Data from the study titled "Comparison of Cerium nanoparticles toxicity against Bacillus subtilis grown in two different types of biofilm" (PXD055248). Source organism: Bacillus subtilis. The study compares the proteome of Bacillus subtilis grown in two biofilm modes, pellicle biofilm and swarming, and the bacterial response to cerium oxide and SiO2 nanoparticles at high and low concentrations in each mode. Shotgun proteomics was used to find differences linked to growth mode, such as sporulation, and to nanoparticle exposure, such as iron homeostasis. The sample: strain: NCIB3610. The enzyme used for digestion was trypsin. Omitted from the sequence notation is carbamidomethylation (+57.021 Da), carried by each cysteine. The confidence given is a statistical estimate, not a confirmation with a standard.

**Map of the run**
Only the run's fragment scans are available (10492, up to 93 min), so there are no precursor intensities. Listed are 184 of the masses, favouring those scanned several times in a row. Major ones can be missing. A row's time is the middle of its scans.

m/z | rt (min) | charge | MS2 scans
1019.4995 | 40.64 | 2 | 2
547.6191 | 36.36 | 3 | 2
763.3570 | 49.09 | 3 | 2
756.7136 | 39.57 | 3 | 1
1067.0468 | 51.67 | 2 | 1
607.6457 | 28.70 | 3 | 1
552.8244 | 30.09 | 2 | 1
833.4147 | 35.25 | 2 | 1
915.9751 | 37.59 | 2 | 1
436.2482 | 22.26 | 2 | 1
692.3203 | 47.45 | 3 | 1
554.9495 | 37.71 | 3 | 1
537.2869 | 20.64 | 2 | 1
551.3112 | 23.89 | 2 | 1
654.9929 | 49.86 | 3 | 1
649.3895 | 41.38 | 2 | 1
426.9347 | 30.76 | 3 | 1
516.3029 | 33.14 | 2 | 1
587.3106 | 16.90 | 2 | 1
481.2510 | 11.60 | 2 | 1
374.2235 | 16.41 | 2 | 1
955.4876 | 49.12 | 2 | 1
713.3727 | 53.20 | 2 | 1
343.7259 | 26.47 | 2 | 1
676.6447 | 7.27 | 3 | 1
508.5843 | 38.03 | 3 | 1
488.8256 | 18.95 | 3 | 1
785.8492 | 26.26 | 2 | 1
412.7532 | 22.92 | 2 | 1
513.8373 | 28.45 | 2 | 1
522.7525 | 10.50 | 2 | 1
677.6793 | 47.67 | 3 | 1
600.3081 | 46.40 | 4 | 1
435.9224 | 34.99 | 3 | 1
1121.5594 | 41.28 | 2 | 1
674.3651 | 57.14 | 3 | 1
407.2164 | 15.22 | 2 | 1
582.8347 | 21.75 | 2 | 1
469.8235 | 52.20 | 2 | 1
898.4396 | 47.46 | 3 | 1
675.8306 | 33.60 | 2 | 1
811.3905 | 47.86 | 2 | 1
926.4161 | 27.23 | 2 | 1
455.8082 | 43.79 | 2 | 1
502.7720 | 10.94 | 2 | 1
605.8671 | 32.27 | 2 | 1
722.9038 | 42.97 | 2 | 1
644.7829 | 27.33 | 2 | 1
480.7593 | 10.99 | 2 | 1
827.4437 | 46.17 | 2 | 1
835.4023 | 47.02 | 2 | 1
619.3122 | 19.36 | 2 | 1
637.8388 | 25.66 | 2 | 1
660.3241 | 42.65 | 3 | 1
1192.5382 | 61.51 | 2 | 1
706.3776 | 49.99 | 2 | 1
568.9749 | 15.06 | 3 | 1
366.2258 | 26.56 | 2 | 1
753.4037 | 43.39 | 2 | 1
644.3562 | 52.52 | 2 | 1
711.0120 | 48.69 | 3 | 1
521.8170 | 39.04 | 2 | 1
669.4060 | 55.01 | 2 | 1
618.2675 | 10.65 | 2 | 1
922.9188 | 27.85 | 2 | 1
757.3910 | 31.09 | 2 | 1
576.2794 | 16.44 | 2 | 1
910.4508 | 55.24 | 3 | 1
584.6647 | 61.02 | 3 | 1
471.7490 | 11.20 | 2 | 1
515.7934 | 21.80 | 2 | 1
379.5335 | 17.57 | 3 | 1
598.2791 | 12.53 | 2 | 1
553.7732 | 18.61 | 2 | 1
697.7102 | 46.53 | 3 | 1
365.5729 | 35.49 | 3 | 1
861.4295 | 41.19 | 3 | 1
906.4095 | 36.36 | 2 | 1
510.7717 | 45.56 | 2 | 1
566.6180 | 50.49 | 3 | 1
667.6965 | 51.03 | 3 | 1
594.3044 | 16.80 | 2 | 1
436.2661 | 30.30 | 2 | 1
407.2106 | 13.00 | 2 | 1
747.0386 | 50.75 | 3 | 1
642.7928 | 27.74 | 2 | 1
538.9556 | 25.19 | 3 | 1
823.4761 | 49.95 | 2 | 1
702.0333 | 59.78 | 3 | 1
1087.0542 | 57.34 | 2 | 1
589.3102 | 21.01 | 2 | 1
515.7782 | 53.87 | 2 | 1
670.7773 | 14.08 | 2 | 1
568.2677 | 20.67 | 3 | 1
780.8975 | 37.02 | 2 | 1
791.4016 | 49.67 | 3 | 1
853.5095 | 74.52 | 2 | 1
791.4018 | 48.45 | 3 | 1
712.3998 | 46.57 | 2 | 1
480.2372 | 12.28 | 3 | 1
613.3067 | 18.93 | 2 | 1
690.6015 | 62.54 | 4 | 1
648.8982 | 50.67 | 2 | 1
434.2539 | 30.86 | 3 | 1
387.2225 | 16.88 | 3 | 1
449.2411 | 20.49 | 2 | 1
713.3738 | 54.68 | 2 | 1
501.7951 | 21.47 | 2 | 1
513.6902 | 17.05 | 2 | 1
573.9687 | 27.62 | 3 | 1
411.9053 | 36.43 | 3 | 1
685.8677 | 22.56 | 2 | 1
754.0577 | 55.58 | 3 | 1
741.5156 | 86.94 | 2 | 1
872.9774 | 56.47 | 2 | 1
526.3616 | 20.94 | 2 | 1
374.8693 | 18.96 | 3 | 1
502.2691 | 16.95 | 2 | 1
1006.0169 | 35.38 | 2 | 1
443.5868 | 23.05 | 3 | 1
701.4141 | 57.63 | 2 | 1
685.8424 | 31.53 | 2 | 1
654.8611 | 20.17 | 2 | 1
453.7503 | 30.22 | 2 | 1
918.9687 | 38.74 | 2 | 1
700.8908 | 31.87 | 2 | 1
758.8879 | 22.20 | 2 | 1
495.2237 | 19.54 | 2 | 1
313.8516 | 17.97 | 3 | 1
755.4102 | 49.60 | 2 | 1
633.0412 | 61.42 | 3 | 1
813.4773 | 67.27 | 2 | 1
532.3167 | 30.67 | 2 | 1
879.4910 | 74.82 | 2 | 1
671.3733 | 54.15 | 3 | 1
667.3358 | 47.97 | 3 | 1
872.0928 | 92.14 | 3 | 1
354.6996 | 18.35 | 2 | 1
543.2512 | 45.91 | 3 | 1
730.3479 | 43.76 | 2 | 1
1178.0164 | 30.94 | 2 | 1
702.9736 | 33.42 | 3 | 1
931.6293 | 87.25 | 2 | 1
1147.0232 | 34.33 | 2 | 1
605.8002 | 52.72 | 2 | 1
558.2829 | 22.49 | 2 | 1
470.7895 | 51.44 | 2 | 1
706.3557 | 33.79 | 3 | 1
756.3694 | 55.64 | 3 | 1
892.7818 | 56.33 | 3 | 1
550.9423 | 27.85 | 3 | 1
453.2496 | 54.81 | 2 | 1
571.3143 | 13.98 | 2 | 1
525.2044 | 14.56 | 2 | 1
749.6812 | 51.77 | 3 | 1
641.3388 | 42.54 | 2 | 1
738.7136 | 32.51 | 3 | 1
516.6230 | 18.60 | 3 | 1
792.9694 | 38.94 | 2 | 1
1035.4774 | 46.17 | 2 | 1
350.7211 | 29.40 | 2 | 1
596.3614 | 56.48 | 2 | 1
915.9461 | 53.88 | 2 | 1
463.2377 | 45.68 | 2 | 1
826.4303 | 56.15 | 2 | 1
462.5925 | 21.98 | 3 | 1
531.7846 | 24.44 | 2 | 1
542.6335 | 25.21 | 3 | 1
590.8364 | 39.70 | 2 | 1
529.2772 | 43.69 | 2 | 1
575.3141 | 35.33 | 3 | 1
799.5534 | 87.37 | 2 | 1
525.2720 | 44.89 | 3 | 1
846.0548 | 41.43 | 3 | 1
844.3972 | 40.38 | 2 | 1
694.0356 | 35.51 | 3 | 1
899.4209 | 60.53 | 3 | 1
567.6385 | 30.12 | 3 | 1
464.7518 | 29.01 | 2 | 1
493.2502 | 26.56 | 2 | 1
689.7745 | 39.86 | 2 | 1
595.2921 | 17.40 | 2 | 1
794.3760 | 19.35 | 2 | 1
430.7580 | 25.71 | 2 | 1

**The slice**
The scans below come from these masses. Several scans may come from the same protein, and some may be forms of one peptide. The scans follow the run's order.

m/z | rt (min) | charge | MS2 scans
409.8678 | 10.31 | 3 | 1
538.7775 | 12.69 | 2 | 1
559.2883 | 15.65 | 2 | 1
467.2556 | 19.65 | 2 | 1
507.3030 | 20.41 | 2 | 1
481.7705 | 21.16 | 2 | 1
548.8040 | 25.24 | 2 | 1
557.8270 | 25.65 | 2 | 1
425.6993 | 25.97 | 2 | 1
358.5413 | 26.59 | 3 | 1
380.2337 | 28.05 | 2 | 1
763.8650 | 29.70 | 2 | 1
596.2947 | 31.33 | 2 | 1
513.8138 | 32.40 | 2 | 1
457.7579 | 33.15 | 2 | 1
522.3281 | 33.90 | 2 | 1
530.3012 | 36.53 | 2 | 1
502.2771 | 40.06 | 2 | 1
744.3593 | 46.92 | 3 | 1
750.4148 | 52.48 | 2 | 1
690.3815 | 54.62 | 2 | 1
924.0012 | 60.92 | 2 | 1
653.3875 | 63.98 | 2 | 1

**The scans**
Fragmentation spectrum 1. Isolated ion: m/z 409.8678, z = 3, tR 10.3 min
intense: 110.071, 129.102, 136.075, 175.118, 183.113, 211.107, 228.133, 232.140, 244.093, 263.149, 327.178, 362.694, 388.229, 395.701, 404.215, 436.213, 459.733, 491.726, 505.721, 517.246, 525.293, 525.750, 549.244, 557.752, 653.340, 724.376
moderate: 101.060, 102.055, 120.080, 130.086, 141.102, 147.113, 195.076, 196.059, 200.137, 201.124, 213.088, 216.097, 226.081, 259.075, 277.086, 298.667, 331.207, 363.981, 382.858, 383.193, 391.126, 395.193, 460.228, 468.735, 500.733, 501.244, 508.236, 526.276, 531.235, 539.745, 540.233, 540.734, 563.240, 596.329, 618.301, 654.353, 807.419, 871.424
Fragment annotation:
y1 +R	175.118
y2 +G	232.140
y3 +V	331.207
y4 +G	388.229
y5 +H	525.293
y5²⁺	263.149
y6 +A	596.329
y6²⁺	298.667
y7 +G	653.340
y7²⁺	327.178
y8 +A	724.376
y8²⁺	362.694
y9 +M[Oxidation]	871.424
y9²⁺	436.213
y10²⁺ +E	500.733
y11²⁺ +N	557.752
b2 +LN	228.133
y9-CH4SO	807.419
y9-CH4SO²⁺	404.215
y10-CH4SO²⁺	468.735
y10-H2O²⁺	491.726
y11-NH3²⁺	549.244
b2-NH3	211.107
a2	200.137
internal NE-CO	216.097
internal NE-H2O	226.081
internal NE	244.093
internal EM[Oxidation]-H2O	259.075
internal EM[Oxidation]	277.086
internal NEM[Oxidation]	391.126
immonium E	102.055
immonium H	110.071
Rank 1: LNEM[Oxidation]AGAHGVGR
Match confidence: confident, 99%
Other candidates: none in contention

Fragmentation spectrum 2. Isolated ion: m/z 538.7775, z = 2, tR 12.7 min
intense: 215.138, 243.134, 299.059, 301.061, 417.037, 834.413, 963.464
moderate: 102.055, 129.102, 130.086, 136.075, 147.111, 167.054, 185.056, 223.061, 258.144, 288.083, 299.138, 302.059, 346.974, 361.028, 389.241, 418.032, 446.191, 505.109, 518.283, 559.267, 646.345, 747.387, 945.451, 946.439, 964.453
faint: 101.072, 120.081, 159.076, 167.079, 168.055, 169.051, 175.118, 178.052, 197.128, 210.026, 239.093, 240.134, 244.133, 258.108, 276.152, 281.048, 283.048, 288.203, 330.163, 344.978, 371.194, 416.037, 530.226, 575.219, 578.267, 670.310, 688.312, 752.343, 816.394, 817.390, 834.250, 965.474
Fragment annotation:
y1 +K	147.111
y2 +E	276.152
y3 +L	389.241
y4 +E	518.283
y5 +Q	646.345
y6 +T	747.387
y7 +S	834.413
y8 +E	963.464
b2 +IE	243.134
b3 +S	330.163
b5 +TQ	559.267
b6 +E	688.312
y1-H2O	129.102
y1-NH3	130.086
y2-H2O	258.144
y7-H2O	816.394
y7-NH3	817.390
y8-H2O	945.451
y8-NH3	946.439
b6-H2O	670.310
a2	215.138
internal QE	258.108
internal QEL	371.194
internal ESTQ	446.191
immonium Q	101.072
immonium E	102.055
Rank 1: IESTQELEK
Match confidence: confident, 99%
Other candidates: none in contention

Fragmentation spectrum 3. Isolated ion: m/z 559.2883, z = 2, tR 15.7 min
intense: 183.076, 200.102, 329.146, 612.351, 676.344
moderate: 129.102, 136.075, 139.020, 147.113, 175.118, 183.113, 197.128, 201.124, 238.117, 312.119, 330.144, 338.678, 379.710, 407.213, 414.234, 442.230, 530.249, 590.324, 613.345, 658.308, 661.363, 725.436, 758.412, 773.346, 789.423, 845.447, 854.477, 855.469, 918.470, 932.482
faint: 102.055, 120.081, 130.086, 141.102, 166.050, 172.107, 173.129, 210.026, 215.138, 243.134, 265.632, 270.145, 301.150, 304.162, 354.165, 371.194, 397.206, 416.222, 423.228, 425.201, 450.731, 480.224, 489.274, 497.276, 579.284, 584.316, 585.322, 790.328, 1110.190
Fragment annotation:
y1 +R	175.118
y4 +TGM[Oxidation]	480.224
y5 +V	579.284
y6 +P	676.344
y6²⁺	338.678
y7 +I	789.423
y8 +E	918.470
b2 +AQ	200.102
b3 +E	329.146
b4 +I	442.230
y4-CH4SO	416.222
y8-CH4SO	854.477
y8-H2O²⁺	450.731
b2-NH3	183.076
b3-NH3	312.119
b4-NH3	425.201
a2	172.107
a3	301.150
a4	414.234
internal VT-CO	173.129
internal VT-H2O	183.113
internal PV	197.128
internal VT	201.124
internal EI-CO	215.138
internal EI	243.134
internal QEI	371.194
immonium E	102.055
Rank 1: AQEIPVTGM[Oxidation]R
Match confidence: confident, 99%
Other candidates: none in contention

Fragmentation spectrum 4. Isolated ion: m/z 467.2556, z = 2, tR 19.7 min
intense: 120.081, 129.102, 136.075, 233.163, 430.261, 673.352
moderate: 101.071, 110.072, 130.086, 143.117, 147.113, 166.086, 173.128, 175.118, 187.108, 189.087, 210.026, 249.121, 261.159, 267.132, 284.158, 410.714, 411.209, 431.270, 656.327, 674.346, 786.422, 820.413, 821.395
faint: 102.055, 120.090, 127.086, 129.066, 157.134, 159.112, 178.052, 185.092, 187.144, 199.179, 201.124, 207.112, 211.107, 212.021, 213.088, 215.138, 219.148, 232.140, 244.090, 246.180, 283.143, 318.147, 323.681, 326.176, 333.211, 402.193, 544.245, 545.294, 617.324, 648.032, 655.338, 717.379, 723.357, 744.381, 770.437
Fragment annotation:
y1 +K	147.113
y2 +V	246.180
y3 +S	333.211
y4 +P	430.261
y5 +D	545.294
y6 +Q	673.352
y7 +L	786.422
b2 +FL	261.159
y1-H2O	129.102
y1-NH3	130.086
y6-H2O	655.338
y6-NH3	656.327
a2	233.163
internal SV-CO	159.112
internal PS	185.092
internal SV	187.108
internal DP	213.088
internal QD	244.090
internal PSV	284.158
immonium Q	101.071
immonium F	120.081
Rank 1: FLQDPSVK
Match confidence: confident, 99%
Other candidates: none in contention

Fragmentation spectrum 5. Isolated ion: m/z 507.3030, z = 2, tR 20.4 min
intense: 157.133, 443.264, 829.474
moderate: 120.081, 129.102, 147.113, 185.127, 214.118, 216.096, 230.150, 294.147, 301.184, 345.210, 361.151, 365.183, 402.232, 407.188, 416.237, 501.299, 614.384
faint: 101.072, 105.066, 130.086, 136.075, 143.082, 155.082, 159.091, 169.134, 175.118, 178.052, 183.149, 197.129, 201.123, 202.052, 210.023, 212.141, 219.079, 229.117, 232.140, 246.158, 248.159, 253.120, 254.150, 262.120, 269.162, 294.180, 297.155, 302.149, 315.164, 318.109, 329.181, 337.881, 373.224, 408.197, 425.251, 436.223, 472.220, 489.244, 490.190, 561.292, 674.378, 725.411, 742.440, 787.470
Fragment annotation:
y1 +K	147.113
y2 +T	248.159
y3 +P	345.210
y4 +G	402.232
y5 +V	501.299
y6 +I	614.384
y7 +Q	742.440
y8 +S	829.474
b2 +AI	185.127
y1-H2O	129.102
y1-NH3	130.086
y2-H2O	230.150
y7-NH3	725.411
b3-H2O	254.150
a2	157.133
internal ISQ	329.181
immonium Q	101.072
Rank 1: AISQIVGPTK
Match confidence: confident, 99%
Other candidates: none in contention

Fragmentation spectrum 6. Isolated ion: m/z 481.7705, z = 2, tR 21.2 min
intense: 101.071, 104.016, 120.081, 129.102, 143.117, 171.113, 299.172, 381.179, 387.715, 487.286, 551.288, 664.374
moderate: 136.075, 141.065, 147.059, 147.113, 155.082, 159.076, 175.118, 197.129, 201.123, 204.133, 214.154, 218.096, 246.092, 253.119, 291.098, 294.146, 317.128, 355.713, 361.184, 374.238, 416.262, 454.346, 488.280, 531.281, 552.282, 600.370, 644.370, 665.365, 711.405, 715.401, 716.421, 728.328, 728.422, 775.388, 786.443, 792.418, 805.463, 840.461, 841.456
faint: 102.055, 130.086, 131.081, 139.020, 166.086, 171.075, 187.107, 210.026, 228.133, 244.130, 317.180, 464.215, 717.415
Fragment annotation:
y1 +K	147.113
y2 +M[Oxidation]	294.146
y3 +S	381.179
y5 +GL	551.288
y6 +I	664.374
y7 +Q	792.418
b2 +AV	171.113
b3 +Q	299.172
y1-H2O	129.102
y1-NH3	130.086
y3-CH4SO	317.180
y5-CH4SO	487.286
y6-CH4SO	600.370
y7-NH3	775.388
y7-H2O²⁺	387.715
a2	143.117
immonium Q	101.071
Rank 1: AVQIGLSM[Oxidation]K
Match confidence: confident, 99%
Other candidates: none in contention

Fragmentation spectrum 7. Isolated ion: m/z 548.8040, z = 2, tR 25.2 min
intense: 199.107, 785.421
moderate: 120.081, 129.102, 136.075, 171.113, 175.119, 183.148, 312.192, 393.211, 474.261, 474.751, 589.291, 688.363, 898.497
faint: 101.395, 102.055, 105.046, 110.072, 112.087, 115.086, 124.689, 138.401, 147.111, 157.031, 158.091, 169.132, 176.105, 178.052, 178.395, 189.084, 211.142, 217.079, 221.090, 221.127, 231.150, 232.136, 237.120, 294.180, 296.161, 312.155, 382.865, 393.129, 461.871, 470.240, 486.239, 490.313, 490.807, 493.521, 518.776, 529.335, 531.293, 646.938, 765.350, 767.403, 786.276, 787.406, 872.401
Fragment annotation:
y1 +R	175.119
y4 +EAV	474.261
y5 +D	589.291
y6 +V	688.363
y7 +P	785.421
y7²⁺	393.211
y8 +I	898.497
b2 +TP	199.107
b3 +I	312.192
y1-NH3	158.091
y7-H2O	767.403
b3-H2O	294.180
a2	171.113
internal PI-CO	183.148
internal PI	211.142
internal PVD	312.155
immonium E	102.055
immonium R-NH3	112.087
Rank 1: TPIPVDEAVR
Match confidence: confident, 99%
Other candidates: none in contention

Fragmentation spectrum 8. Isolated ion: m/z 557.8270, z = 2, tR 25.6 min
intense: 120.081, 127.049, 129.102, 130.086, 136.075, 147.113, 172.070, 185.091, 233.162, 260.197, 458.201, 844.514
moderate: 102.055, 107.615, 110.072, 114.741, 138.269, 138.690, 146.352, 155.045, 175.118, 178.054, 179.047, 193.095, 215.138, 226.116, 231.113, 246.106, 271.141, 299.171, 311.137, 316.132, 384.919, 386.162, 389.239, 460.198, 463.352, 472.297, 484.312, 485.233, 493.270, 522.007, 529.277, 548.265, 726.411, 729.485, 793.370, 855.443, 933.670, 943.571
Fragment annotation:
y1 +K	147.113
y2 +L	260.197
y3 +E	389.239
y6 +VKL	729.485
y7 +D	844.514
y8 +V	943.571
y8²⁺	472.297
b2 +GN	172.070
b3 +V	271.141
b4 +D	386.162
b5 +V	485.233
b7 +KL	726.411
b8 +E	855.443
y1-H2O	129.102
y1-NH3	130.086
y4-H2O	484.312
b2-NH3	155.045
immonium E	102.055
Rank 1: GNVDVKLELK
Match confidence: confident, 99%
Other candidates: none in contention

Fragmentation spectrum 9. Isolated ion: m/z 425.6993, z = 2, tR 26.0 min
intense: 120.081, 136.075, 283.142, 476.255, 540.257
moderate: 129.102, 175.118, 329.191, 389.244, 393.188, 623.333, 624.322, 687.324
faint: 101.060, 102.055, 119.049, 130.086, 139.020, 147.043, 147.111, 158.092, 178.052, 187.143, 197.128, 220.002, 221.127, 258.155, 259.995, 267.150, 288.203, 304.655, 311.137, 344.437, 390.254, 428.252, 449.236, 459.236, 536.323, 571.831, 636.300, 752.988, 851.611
Fragment annotation: no assignments
Rank 1: unknown

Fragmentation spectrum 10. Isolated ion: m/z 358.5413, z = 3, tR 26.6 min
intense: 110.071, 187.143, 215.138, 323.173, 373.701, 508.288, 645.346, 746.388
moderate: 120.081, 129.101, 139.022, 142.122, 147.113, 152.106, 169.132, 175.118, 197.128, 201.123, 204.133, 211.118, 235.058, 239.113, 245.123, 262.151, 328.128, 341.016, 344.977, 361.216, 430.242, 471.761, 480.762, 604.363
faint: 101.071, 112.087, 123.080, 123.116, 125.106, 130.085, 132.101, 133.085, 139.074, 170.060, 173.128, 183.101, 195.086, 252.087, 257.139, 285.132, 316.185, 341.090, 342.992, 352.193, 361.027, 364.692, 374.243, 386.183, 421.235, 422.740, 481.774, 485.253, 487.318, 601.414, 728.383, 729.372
Fragment annotation:
y1 +R	175.118
y2 +S	262.151
y3 +V	361.216
y4 +F	508.288
y5 +H	645.346
y5²⁺	323.173
y6 +T	746.388
y6²⁺	373.701
y7²⁺ +I	430.242
y8²⁺ +T	480.762
b2 +LT	215.138
y2-NH3	245.123
y6-H2O	728.383
y6-NH3	729.372
y6-H2O²⁺	364.692
y7-H2O²⁺	421.235
y8-H2O²⁺	471.761
b2-H2O	197.128
a2	187.143
internal TH-CO	211.118
internal TH	239.113
internal HF-CO	257.139
internal HF	285.132
internal TIT	316.185
internal ITH	352.193
internal THF	386.183
immonium H	110.071
immonium R-NH3	112.087
immonium F	120.081
Rank 1: LTITHFVSR
Match confidence: confident, 99%
Other candidates: none in contention

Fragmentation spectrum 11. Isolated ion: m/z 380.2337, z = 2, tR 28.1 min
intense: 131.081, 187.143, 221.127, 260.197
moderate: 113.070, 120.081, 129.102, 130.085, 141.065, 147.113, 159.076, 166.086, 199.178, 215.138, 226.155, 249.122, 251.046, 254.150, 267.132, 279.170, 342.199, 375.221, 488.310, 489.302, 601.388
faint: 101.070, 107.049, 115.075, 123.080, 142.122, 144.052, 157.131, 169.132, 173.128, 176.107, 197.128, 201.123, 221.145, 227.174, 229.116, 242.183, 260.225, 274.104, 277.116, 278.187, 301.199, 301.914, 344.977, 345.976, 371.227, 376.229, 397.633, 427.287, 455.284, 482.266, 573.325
Fragment annotation:
y1 +K	147.113
y2 +I	260.197
y3 +D	375.221
y4 +I	488.310
y5 +L	601.388
y5²⁺	301.199
b2 +GT	159.076
y1-H2O	129.102
y1-NH3	130.085
y2-H2O	242.183
b2-H2O	141.065
b3-H2O	254.150
b5-H2O	482.266
a2	131.081
precursor-H2O²⁺	371.227
internal LID	342.199
internal LIDI	455.284
Rank 1: GTLIDIK
Match confidence: confident, 99%
Other candidates: none in contention

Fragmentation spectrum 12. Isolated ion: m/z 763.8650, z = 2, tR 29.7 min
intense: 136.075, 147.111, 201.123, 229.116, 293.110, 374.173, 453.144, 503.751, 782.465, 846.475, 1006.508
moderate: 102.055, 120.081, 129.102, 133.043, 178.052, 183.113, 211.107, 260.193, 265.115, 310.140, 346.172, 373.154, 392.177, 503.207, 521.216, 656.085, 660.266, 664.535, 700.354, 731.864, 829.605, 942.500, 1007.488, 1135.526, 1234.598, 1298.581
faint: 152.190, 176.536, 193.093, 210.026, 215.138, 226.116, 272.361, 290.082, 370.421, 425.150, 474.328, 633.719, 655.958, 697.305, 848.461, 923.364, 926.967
Fragment annotation:
y1 +K	147.111
y2 +I	260.193
y4 +TL	474.328
y8	846.475
y9 +C	1006.508
y9²⁺	503.751
y10 +E	1135.526
y11 +Y	1298.581
b2 +EV	229.116
b3 +Y	392.177
b4 +E	521.216
y1-H2O	129.102
y8-CH4SO	782.465
y9-CH4SO	942.500
y11-CH4SO	1234.598
b2-H2O	211.107
b3-H2O	374.173
b4-H2O	503.207
a1	102.055
a2	201.123
internal TL	215.138
internal PGA	226.116
internal YE-CO	265.115
internal YE	293.110
immonium C(cam)	133.043
immonium Y	136.075
Rank 1: EVYECPGAM[Oxidation]TLIK
Match confidence: confident, 99%
Other candidates: none in contention

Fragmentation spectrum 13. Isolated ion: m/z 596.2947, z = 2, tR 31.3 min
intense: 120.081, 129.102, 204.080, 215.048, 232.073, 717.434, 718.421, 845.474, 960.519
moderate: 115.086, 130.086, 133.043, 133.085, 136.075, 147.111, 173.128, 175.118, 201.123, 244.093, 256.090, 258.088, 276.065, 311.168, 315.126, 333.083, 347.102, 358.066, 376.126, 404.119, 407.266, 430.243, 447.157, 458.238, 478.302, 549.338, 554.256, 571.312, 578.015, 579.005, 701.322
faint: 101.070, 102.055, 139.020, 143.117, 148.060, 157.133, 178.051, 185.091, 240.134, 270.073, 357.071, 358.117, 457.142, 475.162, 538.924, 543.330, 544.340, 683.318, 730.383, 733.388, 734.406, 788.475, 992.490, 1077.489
Fragment annotation:
y1 +K	147.111
y3 +FL	407.266
y4 +A	478.302
y5 +A	549.338
y7 +PA	717.434
y8 +A	788.475
y9 +G	845.474
y10 +D	960.519
b2 +AC	232.073
b3 +D	347.102
b4 +G	404.119
b5 +A	475.162
y1-H2O	129.102
y1-NH3	130.086
b5-H2O	457.142
a2	204.080
a4	376.126
internal APA	240.134
internal DGA	244.093
internal CD	276.065
internal CDG	333.083
internal PAAAF	458.238
immonium F	120.081
immonium C(cam)	133.043
Rank 1: ACDGAPAAAFLK
Match confidence: confident, 99%
Other candidates: none in contention

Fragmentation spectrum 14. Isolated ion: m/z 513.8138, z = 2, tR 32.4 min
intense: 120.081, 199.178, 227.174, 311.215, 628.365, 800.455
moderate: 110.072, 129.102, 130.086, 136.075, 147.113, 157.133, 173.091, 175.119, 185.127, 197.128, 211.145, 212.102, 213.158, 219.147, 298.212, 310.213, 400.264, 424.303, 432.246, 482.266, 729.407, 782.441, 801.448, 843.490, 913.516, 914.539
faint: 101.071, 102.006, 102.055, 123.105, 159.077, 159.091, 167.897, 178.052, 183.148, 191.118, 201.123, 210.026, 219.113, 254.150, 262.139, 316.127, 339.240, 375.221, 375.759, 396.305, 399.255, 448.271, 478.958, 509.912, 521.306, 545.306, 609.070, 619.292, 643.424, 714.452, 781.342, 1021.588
Fragment annotation:
y1 +K	147.113
y2 +D	262.139
y3 +L	375.221
y4 +G	432.246
y6 +PV	628.365
y7 +T	729.407
y8 +A	800.455
b2 +LL	227.174
b3 +A	298.212
b4 +T	399.255
y1-H2O	129.102
y1-NH3	130.086
y8-H2O	782.441
y9-H2O²⁺	448.271
a2	199.178
internal LA-CO	157.133
internal AT	173.091
internal LA	185.127
internal PV	197.128
internal PVG	254.150
Rank 1: LLATPVGLDK
Match confidence: confident, 99%
Other candidates: none in contention

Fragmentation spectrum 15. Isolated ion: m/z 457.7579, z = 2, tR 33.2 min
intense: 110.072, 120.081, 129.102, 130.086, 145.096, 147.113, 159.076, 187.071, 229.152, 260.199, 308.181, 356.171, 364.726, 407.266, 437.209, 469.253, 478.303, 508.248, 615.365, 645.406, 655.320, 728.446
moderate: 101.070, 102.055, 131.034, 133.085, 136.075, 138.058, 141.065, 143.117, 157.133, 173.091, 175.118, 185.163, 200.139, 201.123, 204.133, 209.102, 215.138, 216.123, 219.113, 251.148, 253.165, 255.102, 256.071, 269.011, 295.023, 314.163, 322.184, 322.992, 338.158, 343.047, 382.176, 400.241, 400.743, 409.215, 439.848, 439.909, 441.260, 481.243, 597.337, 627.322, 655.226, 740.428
Fragment annotation:
y1 +K	147.113
y2 +L	260.199
y3 +F	407.266
y4 +A	478.303
y5 +H	615.365
y5²⁺	308.181
y6 +L	728.446
y6²⁺	364.726
y7²⁺ +A	400.241
b2 +DA	187.071
b4 +LH	437.209
b4²⁺	219.113
b5 +A	508.248
b6 +F	655.320
y1-H2O	129.102
y1-NH3	130.086
a2	159.076
a6	627.322
internal HA	209.102
internal LH	251.148
internal HAF	356.171
internal LHAF	469.253
immonium H	110.072
immonium F	120.081
Rank 1: DALHAFLK
Match confidence: confident, 99%
Other candidates: none in contention

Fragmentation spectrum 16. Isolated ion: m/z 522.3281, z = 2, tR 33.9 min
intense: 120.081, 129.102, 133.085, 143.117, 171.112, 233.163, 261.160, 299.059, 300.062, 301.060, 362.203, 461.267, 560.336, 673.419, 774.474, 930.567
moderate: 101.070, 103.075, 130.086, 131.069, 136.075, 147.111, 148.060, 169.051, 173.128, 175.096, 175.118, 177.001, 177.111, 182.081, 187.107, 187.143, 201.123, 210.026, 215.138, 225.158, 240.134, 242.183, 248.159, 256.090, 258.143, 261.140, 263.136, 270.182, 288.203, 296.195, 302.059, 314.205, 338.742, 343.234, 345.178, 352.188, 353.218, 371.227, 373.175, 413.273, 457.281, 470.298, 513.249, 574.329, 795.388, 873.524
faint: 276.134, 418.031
Fragment annotation:
y1 +K	147.111
y2 +T	248.159
y3 +N	362.203
y4 +V	461.267
y5 +V	560.336
y6 +L	673.419
y7 +T	774.474
y8 +V	873.524
y9 +G	930.567
b2 +IG	171.112
b3 +V	270.182
b4 +T	371.227
y1-H2O	129.102
y1-NH3	130.086
y3-NH3	345.178
b4-H2O	353.218
a2	143.117
a3	242.183
a4	343.234
internal VT-CO	173.128
internal TL-CO	187.143
internal VT	201.123
internal TL	215.138
internal GVT-H2O	240.134
internal GVT	258.143
internal VTL-H2O	296.195
internal VTL	314.205
internal VTLV	413.273
Rank 1: IGVTLVVNTK
Match confidence: confident, 99%
Other candidates: none in contention

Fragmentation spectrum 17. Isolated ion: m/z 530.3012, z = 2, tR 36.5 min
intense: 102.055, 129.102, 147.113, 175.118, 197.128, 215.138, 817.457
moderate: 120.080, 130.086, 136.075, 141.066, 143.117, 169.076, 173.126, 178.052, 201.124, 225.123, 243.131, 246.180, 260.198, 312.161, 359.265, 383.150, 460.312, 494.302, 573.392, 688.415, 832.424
Fragment annotation:
y1 +K	147.113
y2 +V	246.180
y3 +L	359.265
y4 +T	460.312
y5 +L	573.392
y6 +D	688.415
y7 +E	817.457
b2 +EL	243.131
y1-H2O	129.102
y1-NH3	130.086
b2-H2O	225.123
a1	102.055
a2	215.138
Rank 1: ELEDLTLVK
Match confidence: confident, 99%
Other candidates: none in contention

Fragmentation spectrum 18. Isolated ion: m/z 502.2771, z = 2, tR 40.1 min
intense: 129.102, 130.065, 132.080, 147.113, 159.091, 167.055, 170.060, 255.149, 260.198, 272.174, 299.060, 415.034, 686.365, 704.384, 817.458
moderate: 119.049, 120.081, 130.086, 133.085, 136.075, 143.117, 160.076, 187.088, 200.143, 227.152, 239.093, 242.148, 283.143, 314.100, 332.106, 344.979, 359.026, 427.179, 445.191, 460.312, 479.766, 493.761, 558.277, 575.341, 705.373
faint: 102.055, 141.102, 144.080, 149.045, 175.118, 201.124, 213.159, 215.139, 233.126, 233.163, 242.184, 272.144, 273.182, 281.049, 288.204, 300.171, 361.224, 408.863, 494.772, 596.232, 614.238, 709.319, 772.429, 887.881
Fragment annotation:
y1 +K	147.113
y2 +L	260.198
y4 +SL	460.312
y5 +D	575.341
y6 +E	704.384
y7 +I	817.458
b2 +WI	300.171
y1-H2O	129.102
y1-NH3	130.086
y6-H2O	686.365
a2	272.174
precursor-NH3²⁺	493.761
internal EDS-H2O	314.100
internal EDS	332.106
internal IEDS	445.191
immonium E	102.055
immonium W	159.091
Rank 1: WIEDSLLK
Match confidence: confident, 99%
Other candidates: none in contention

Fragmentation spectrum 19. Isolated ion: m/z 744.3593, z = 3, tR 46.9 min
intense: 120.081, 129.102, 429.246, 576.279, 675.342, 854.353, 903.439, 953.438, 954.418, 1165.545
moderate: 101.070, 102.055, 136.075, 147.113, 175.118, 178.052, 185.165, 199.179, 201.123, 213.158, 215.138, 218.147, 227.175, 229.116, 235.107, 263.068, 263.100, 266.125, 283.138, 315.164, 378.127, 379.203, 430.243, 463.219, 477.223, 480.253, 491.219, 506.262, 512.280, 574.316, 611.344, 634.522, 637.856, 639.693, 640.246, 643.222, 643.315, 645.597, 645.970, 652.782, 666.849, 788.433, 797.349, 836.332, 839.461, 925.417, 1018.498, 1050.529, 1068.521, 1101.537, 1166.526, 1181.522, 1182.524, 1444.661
Fragment annotation:
y1 +K	147.113
y2 +A	218.147
y4 +PN	429.246
y5 +M[Oxidation]	576.279
y6 +V	675.342
y7 +I	788.433
y9 +FD	1050.529
y10 +D	1165.545
b3 +AGH	266.125
b4 +I	379.203
b5 +T	480.253
b8 +SDD	797.349
b9 +G	854.353
b10 +V	953.438
b10²⁺	477.223
b12 +LD	1181.522
y1-H2O	129.102
y2-NH3	201.123
y3-NH3	315.164
y5-CH4SO	512.280
y8-CH4SO	839.461
a2	101.070
internal VL-CO	185.165
internal VL	213.158
internal IT	215.138
internal LD	229.116
internal DF-CO	235.107
internal DF	263.100
internal PNA	283.138
internal DFD	378.127
immonium F	120.081
b12 isotope	1182.524
Rank 1: AGHITSDDGVLDFDIVM[Oxidation]PNAK
Match confidence: confident, 99%
Other candidates: none in contention

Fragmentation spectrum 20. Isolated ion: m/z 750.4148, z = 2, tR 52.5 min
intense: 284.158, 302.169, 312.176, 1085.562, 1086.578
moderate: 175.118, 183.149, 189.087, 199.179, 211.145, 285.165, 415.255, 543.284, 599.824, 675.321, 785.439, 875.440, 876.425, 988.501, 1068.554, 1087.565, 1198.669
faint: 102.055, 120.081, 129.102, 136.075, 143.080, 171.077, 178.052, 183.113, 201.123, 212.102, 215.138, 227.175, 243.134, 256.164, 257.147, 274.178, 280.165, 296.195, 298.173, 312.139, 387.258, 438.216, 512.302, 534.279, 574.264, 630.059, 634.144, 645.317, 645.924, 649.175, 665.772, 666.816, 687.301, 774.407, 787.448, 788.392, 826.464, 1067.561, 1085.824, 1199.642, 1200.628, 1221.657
Fragment annotation:
y1 +R	175.118
y2 +H	312.176
y4 +FD	574.264
y5 +T	675.321
y6 +L	788.392
y7 +S	875.440
y7²⁺	438.216
y8 +L	988.501
y9 +P	1085.562
y9²⁺	543.284
y10 +L	1198.669
y10²⁺	599.824
b2 +ST	189.087
b3 +I	302.169
b4 +L	415.255
b5 +P	512.302
y9-H2O	1067.561
y9-NH3	1068.554
y9-H2O²⁺	534.279
b2-H2O	171.077
b3-H2O	284.158
a3	274.178
a4	387.258
internal LS-H2O	183.113
internal LP-CO	183.149
internal IL-CO	199.179
internal LS	201.123
internal LP	211.145
internal TI	215.138
internal IL	227.175
internal PLS-H2O	280.165
internal PLS	298.173
immonium F	120.081
Rank 1: STILPLSLTFDHR
Match confidence: confident, 99%
Other candidates: none in contention

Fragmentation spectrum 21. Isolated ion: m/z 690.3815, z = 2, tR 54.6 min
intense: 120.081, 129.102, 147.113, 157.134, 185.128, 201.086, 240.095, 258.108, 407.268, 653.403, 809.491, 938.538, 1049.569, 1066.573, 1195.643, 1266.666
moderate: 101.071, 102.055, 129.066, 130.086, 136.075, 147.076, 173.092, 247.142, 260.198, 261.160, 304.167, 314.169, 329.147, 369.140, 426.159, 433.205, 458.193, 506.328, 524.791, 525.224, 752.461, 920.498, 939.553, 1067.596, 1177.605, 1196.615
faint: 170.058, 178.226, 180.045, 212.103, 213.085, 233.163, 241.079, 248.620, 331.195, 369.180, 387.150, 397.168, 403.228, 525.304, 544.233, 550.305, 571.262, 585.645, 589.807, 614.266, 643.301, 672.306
Fragment annotation:
y1 +K	147.113
y2 +L	260.198
y3 +F	407.268
y4 +V	506.328
y5 +F	653.403
y6 +V	752.461
y7 +G	809.491
y8 +E	938.538
y9 +Q	1066.573
y10 +E	1195.643
y11 +A	1266.666
b2 +IA	185.128
b3 +E	314.169
b5 +QE	571.262
y1-H2O	129.102
y1-NH3	130.086
y9-NH3	1049.569
y9-H2O²⁺	524.791
y10-H2O	1177.605
y10-NH3²⁺	589.807
a2	157.134
internal AE-CO	173.092
internal AE	201.086
internal FL-CO	233.163
internal EQ-H2O	240.095
internal VF	247.142
internal EQ	258.108
internal FL	261.160
internal GVF	304.167
internal AEQ	329.147
internal EQE-H2O	369.140
internal EQE	387.150
internal EGVF	433.205
immonium Q	101.071
immonium E	102.055
immonium F	120.081
Rank 1: IAEQEGVFVFLK
Match confidence: confident, 99%
Other candidates: none in contention

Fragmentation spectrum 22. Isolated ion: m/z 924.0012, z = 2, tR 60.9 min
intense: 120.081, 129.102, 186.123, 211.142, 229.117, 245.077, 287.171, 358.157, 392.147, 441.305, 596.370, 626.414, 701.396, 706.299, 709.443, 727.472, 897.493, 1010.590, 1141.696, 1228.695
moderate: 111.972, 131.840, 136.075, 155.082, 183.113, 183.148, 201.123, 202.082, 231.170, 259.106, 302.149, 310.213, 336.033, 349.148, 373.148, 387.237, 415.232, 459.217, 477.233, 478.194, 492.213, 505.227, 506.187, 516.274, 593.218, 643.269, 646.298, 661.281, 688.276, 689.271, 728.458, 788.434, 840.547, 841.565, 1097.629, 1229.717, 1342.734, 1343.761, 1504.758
Fragment annotation:
y2 +VL	231.170
y4 +PL	441.305
y6 +GK	626.414
y7 +T	727.472
y8 +I	840.547
y11 +PGF	1141.696
b2 +ID	229.117
b3 +E	358.157
b4 +F	505.227
b6 +NS	706.299
y7-H2O	709.443
b6-H2O	688.276
b6-NH3	689.271
a2	201.123
a4	477.233
internal TGK	287.171
internal PGF	302.149
internal PLV	310.213
internal FNS	349.148
internal PGFI	415.232
internal EFNS	478.194
internal DEFN	506.187
immonium F	120.081
Rank 1: IDEFNSPGFITGKPLVL
Match confidence: confident, 99%
Other candidates: none in contention

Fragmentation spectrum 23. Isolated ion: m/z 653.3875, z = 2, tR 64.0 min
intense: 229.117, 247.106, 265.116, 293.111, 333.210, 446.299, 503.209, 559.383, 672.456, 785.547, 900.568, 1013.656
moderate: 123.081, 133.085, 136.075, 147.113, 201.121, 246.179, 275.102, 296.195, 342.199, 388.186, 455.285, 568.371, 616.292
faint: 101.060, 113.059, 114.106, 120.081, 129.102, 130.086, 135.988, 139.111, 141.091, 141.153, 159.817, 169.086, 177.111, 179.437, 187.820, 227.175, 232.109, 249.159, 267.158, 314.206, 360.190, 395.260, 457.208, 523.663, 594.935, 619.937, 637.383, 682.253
Fragment annotation:
y1 +K	147.113
y2 +V	246.179
y3 +S	333.210
y4 +L	446.299
y5 +L	559.383
y6 +L	672.456
y7 +I	785.547
y8 +D	900.568
y9 +I	1013.656
b2 +EY	293.111
y1-H2O	129.102
y1-NH3	130.086
b2-H2O	275.102
b3-H2O	388.186
b4-H2O	503.209
b5-H2O	616.292
a2	265.116
internal LS	201.121
internal IL	227.175
internal ID	229.117
internal LLS-H2O	296.195
internal LLS	314.206
internal IDI	342.199
internal IDIL	455.285
immonium Y	136.075
Rank 1: EYIDILLLSVK
Match confidence: confident, 99%
Other candidates: none in contention

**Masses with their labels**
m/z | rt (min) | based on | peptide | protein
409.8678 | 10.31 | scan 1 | LNEM[Oxidation]AGAHGVGR | argG
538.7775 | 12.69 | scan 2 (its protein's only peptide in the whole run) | IESTQELEK | ytpP (rests on one peptide)
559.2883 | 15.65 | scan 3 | AQEIPVTGM[Oxidation]R | acoC
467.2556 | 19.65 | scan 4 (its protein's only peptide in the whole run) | FLQDPSVK | katE (rests on one peptide)
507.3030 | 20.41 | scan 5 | AISQIVGPTK | gudB (or a close relative)
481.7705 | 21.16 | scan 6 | AVQIGLSM[Oxidation]K | rsbRA
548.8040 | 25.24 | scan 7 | TPIPVDEAVR | moeA
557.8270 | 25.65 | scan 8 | GNVDVKLELK | ohrB
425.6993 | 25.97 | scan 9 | not assigned | -
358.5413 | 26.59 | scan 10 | LTITHFVSR | acoC
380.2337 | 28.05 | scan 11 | GTLIDIK | acoC
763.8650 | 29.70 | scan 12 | EVYECPGAM[Oxidation]TLIK | argG
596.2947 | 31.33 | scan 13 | ACDGAPAAAFLK | acoC
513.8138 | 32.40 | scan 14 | LLATPVGLDK | moeA
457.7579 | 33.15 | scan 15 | DALHAFLK | argG
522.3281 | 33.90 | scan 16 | IGVTLVVNTK | ohrB
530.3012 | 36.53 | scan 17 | ELEDLTLVK | argG
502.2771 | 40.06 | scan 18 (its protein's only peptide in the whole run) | WIEDSLLK | yacL (rests on one peptide)
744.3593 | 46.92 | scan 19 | AGHITSDDGVLDFDIVM[Oxidation]PNAK | ohrB
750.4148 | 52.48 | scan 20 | STILPLSLTFDHR | acoC
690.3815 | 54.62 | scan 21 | IAEQEGVFVFLK | brxC
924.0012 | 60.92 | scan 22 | IDEFNSPGFITGKPLVL | gudB
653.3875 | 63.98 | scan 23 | EYIDILLLSVK | rsbRA

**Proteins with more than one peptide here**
- Scans 1, 12, 15 and 17: 4 peptides of Argininosuccinate synthase (argG, O34347). These scans cover residues 244-255, 270-282, 286-294 and 322-329 of its 403 residues.
- Scans 3, 10, 11, 13 and 20: 5 peptides of Dihydrolipoyllysine-residue acetyltransferase component of acetoin cleaving system (acoC, O31550). These scans cover residues 54-60, 171-180, 227-235 and 360-384 of its 398 residues.
- Scans 5 and 22: 2 peptides of Cryptic catabolic NAD-specific glutamate dehydrogenase GudB (gudB, P50735). These scans cover residues 144-153 and 177-193 of its 427 residues. 1 of the peptides could also come from a close relative.
- Scans 6 and 23: 2 peptides of RsbT co-antagonist protein RsbRA (rsbRA, P42409). These scans cover residues 48-58 and 74-82 of its 274 residues.
- Scans 7 and 14: 2 peptides of Molybdopterin molybdenumtransferase (moeA, O31703). These scans cover residues 6-15 and 368-377 of its 430 residues.
- Scans 8, 16 and 19: 3 peptides of Organic hydroperoxide resistance protein OhrB (ohrB, P80242). These scans cover residues 15-35, 92-101 and 127-136 of its 136 residues.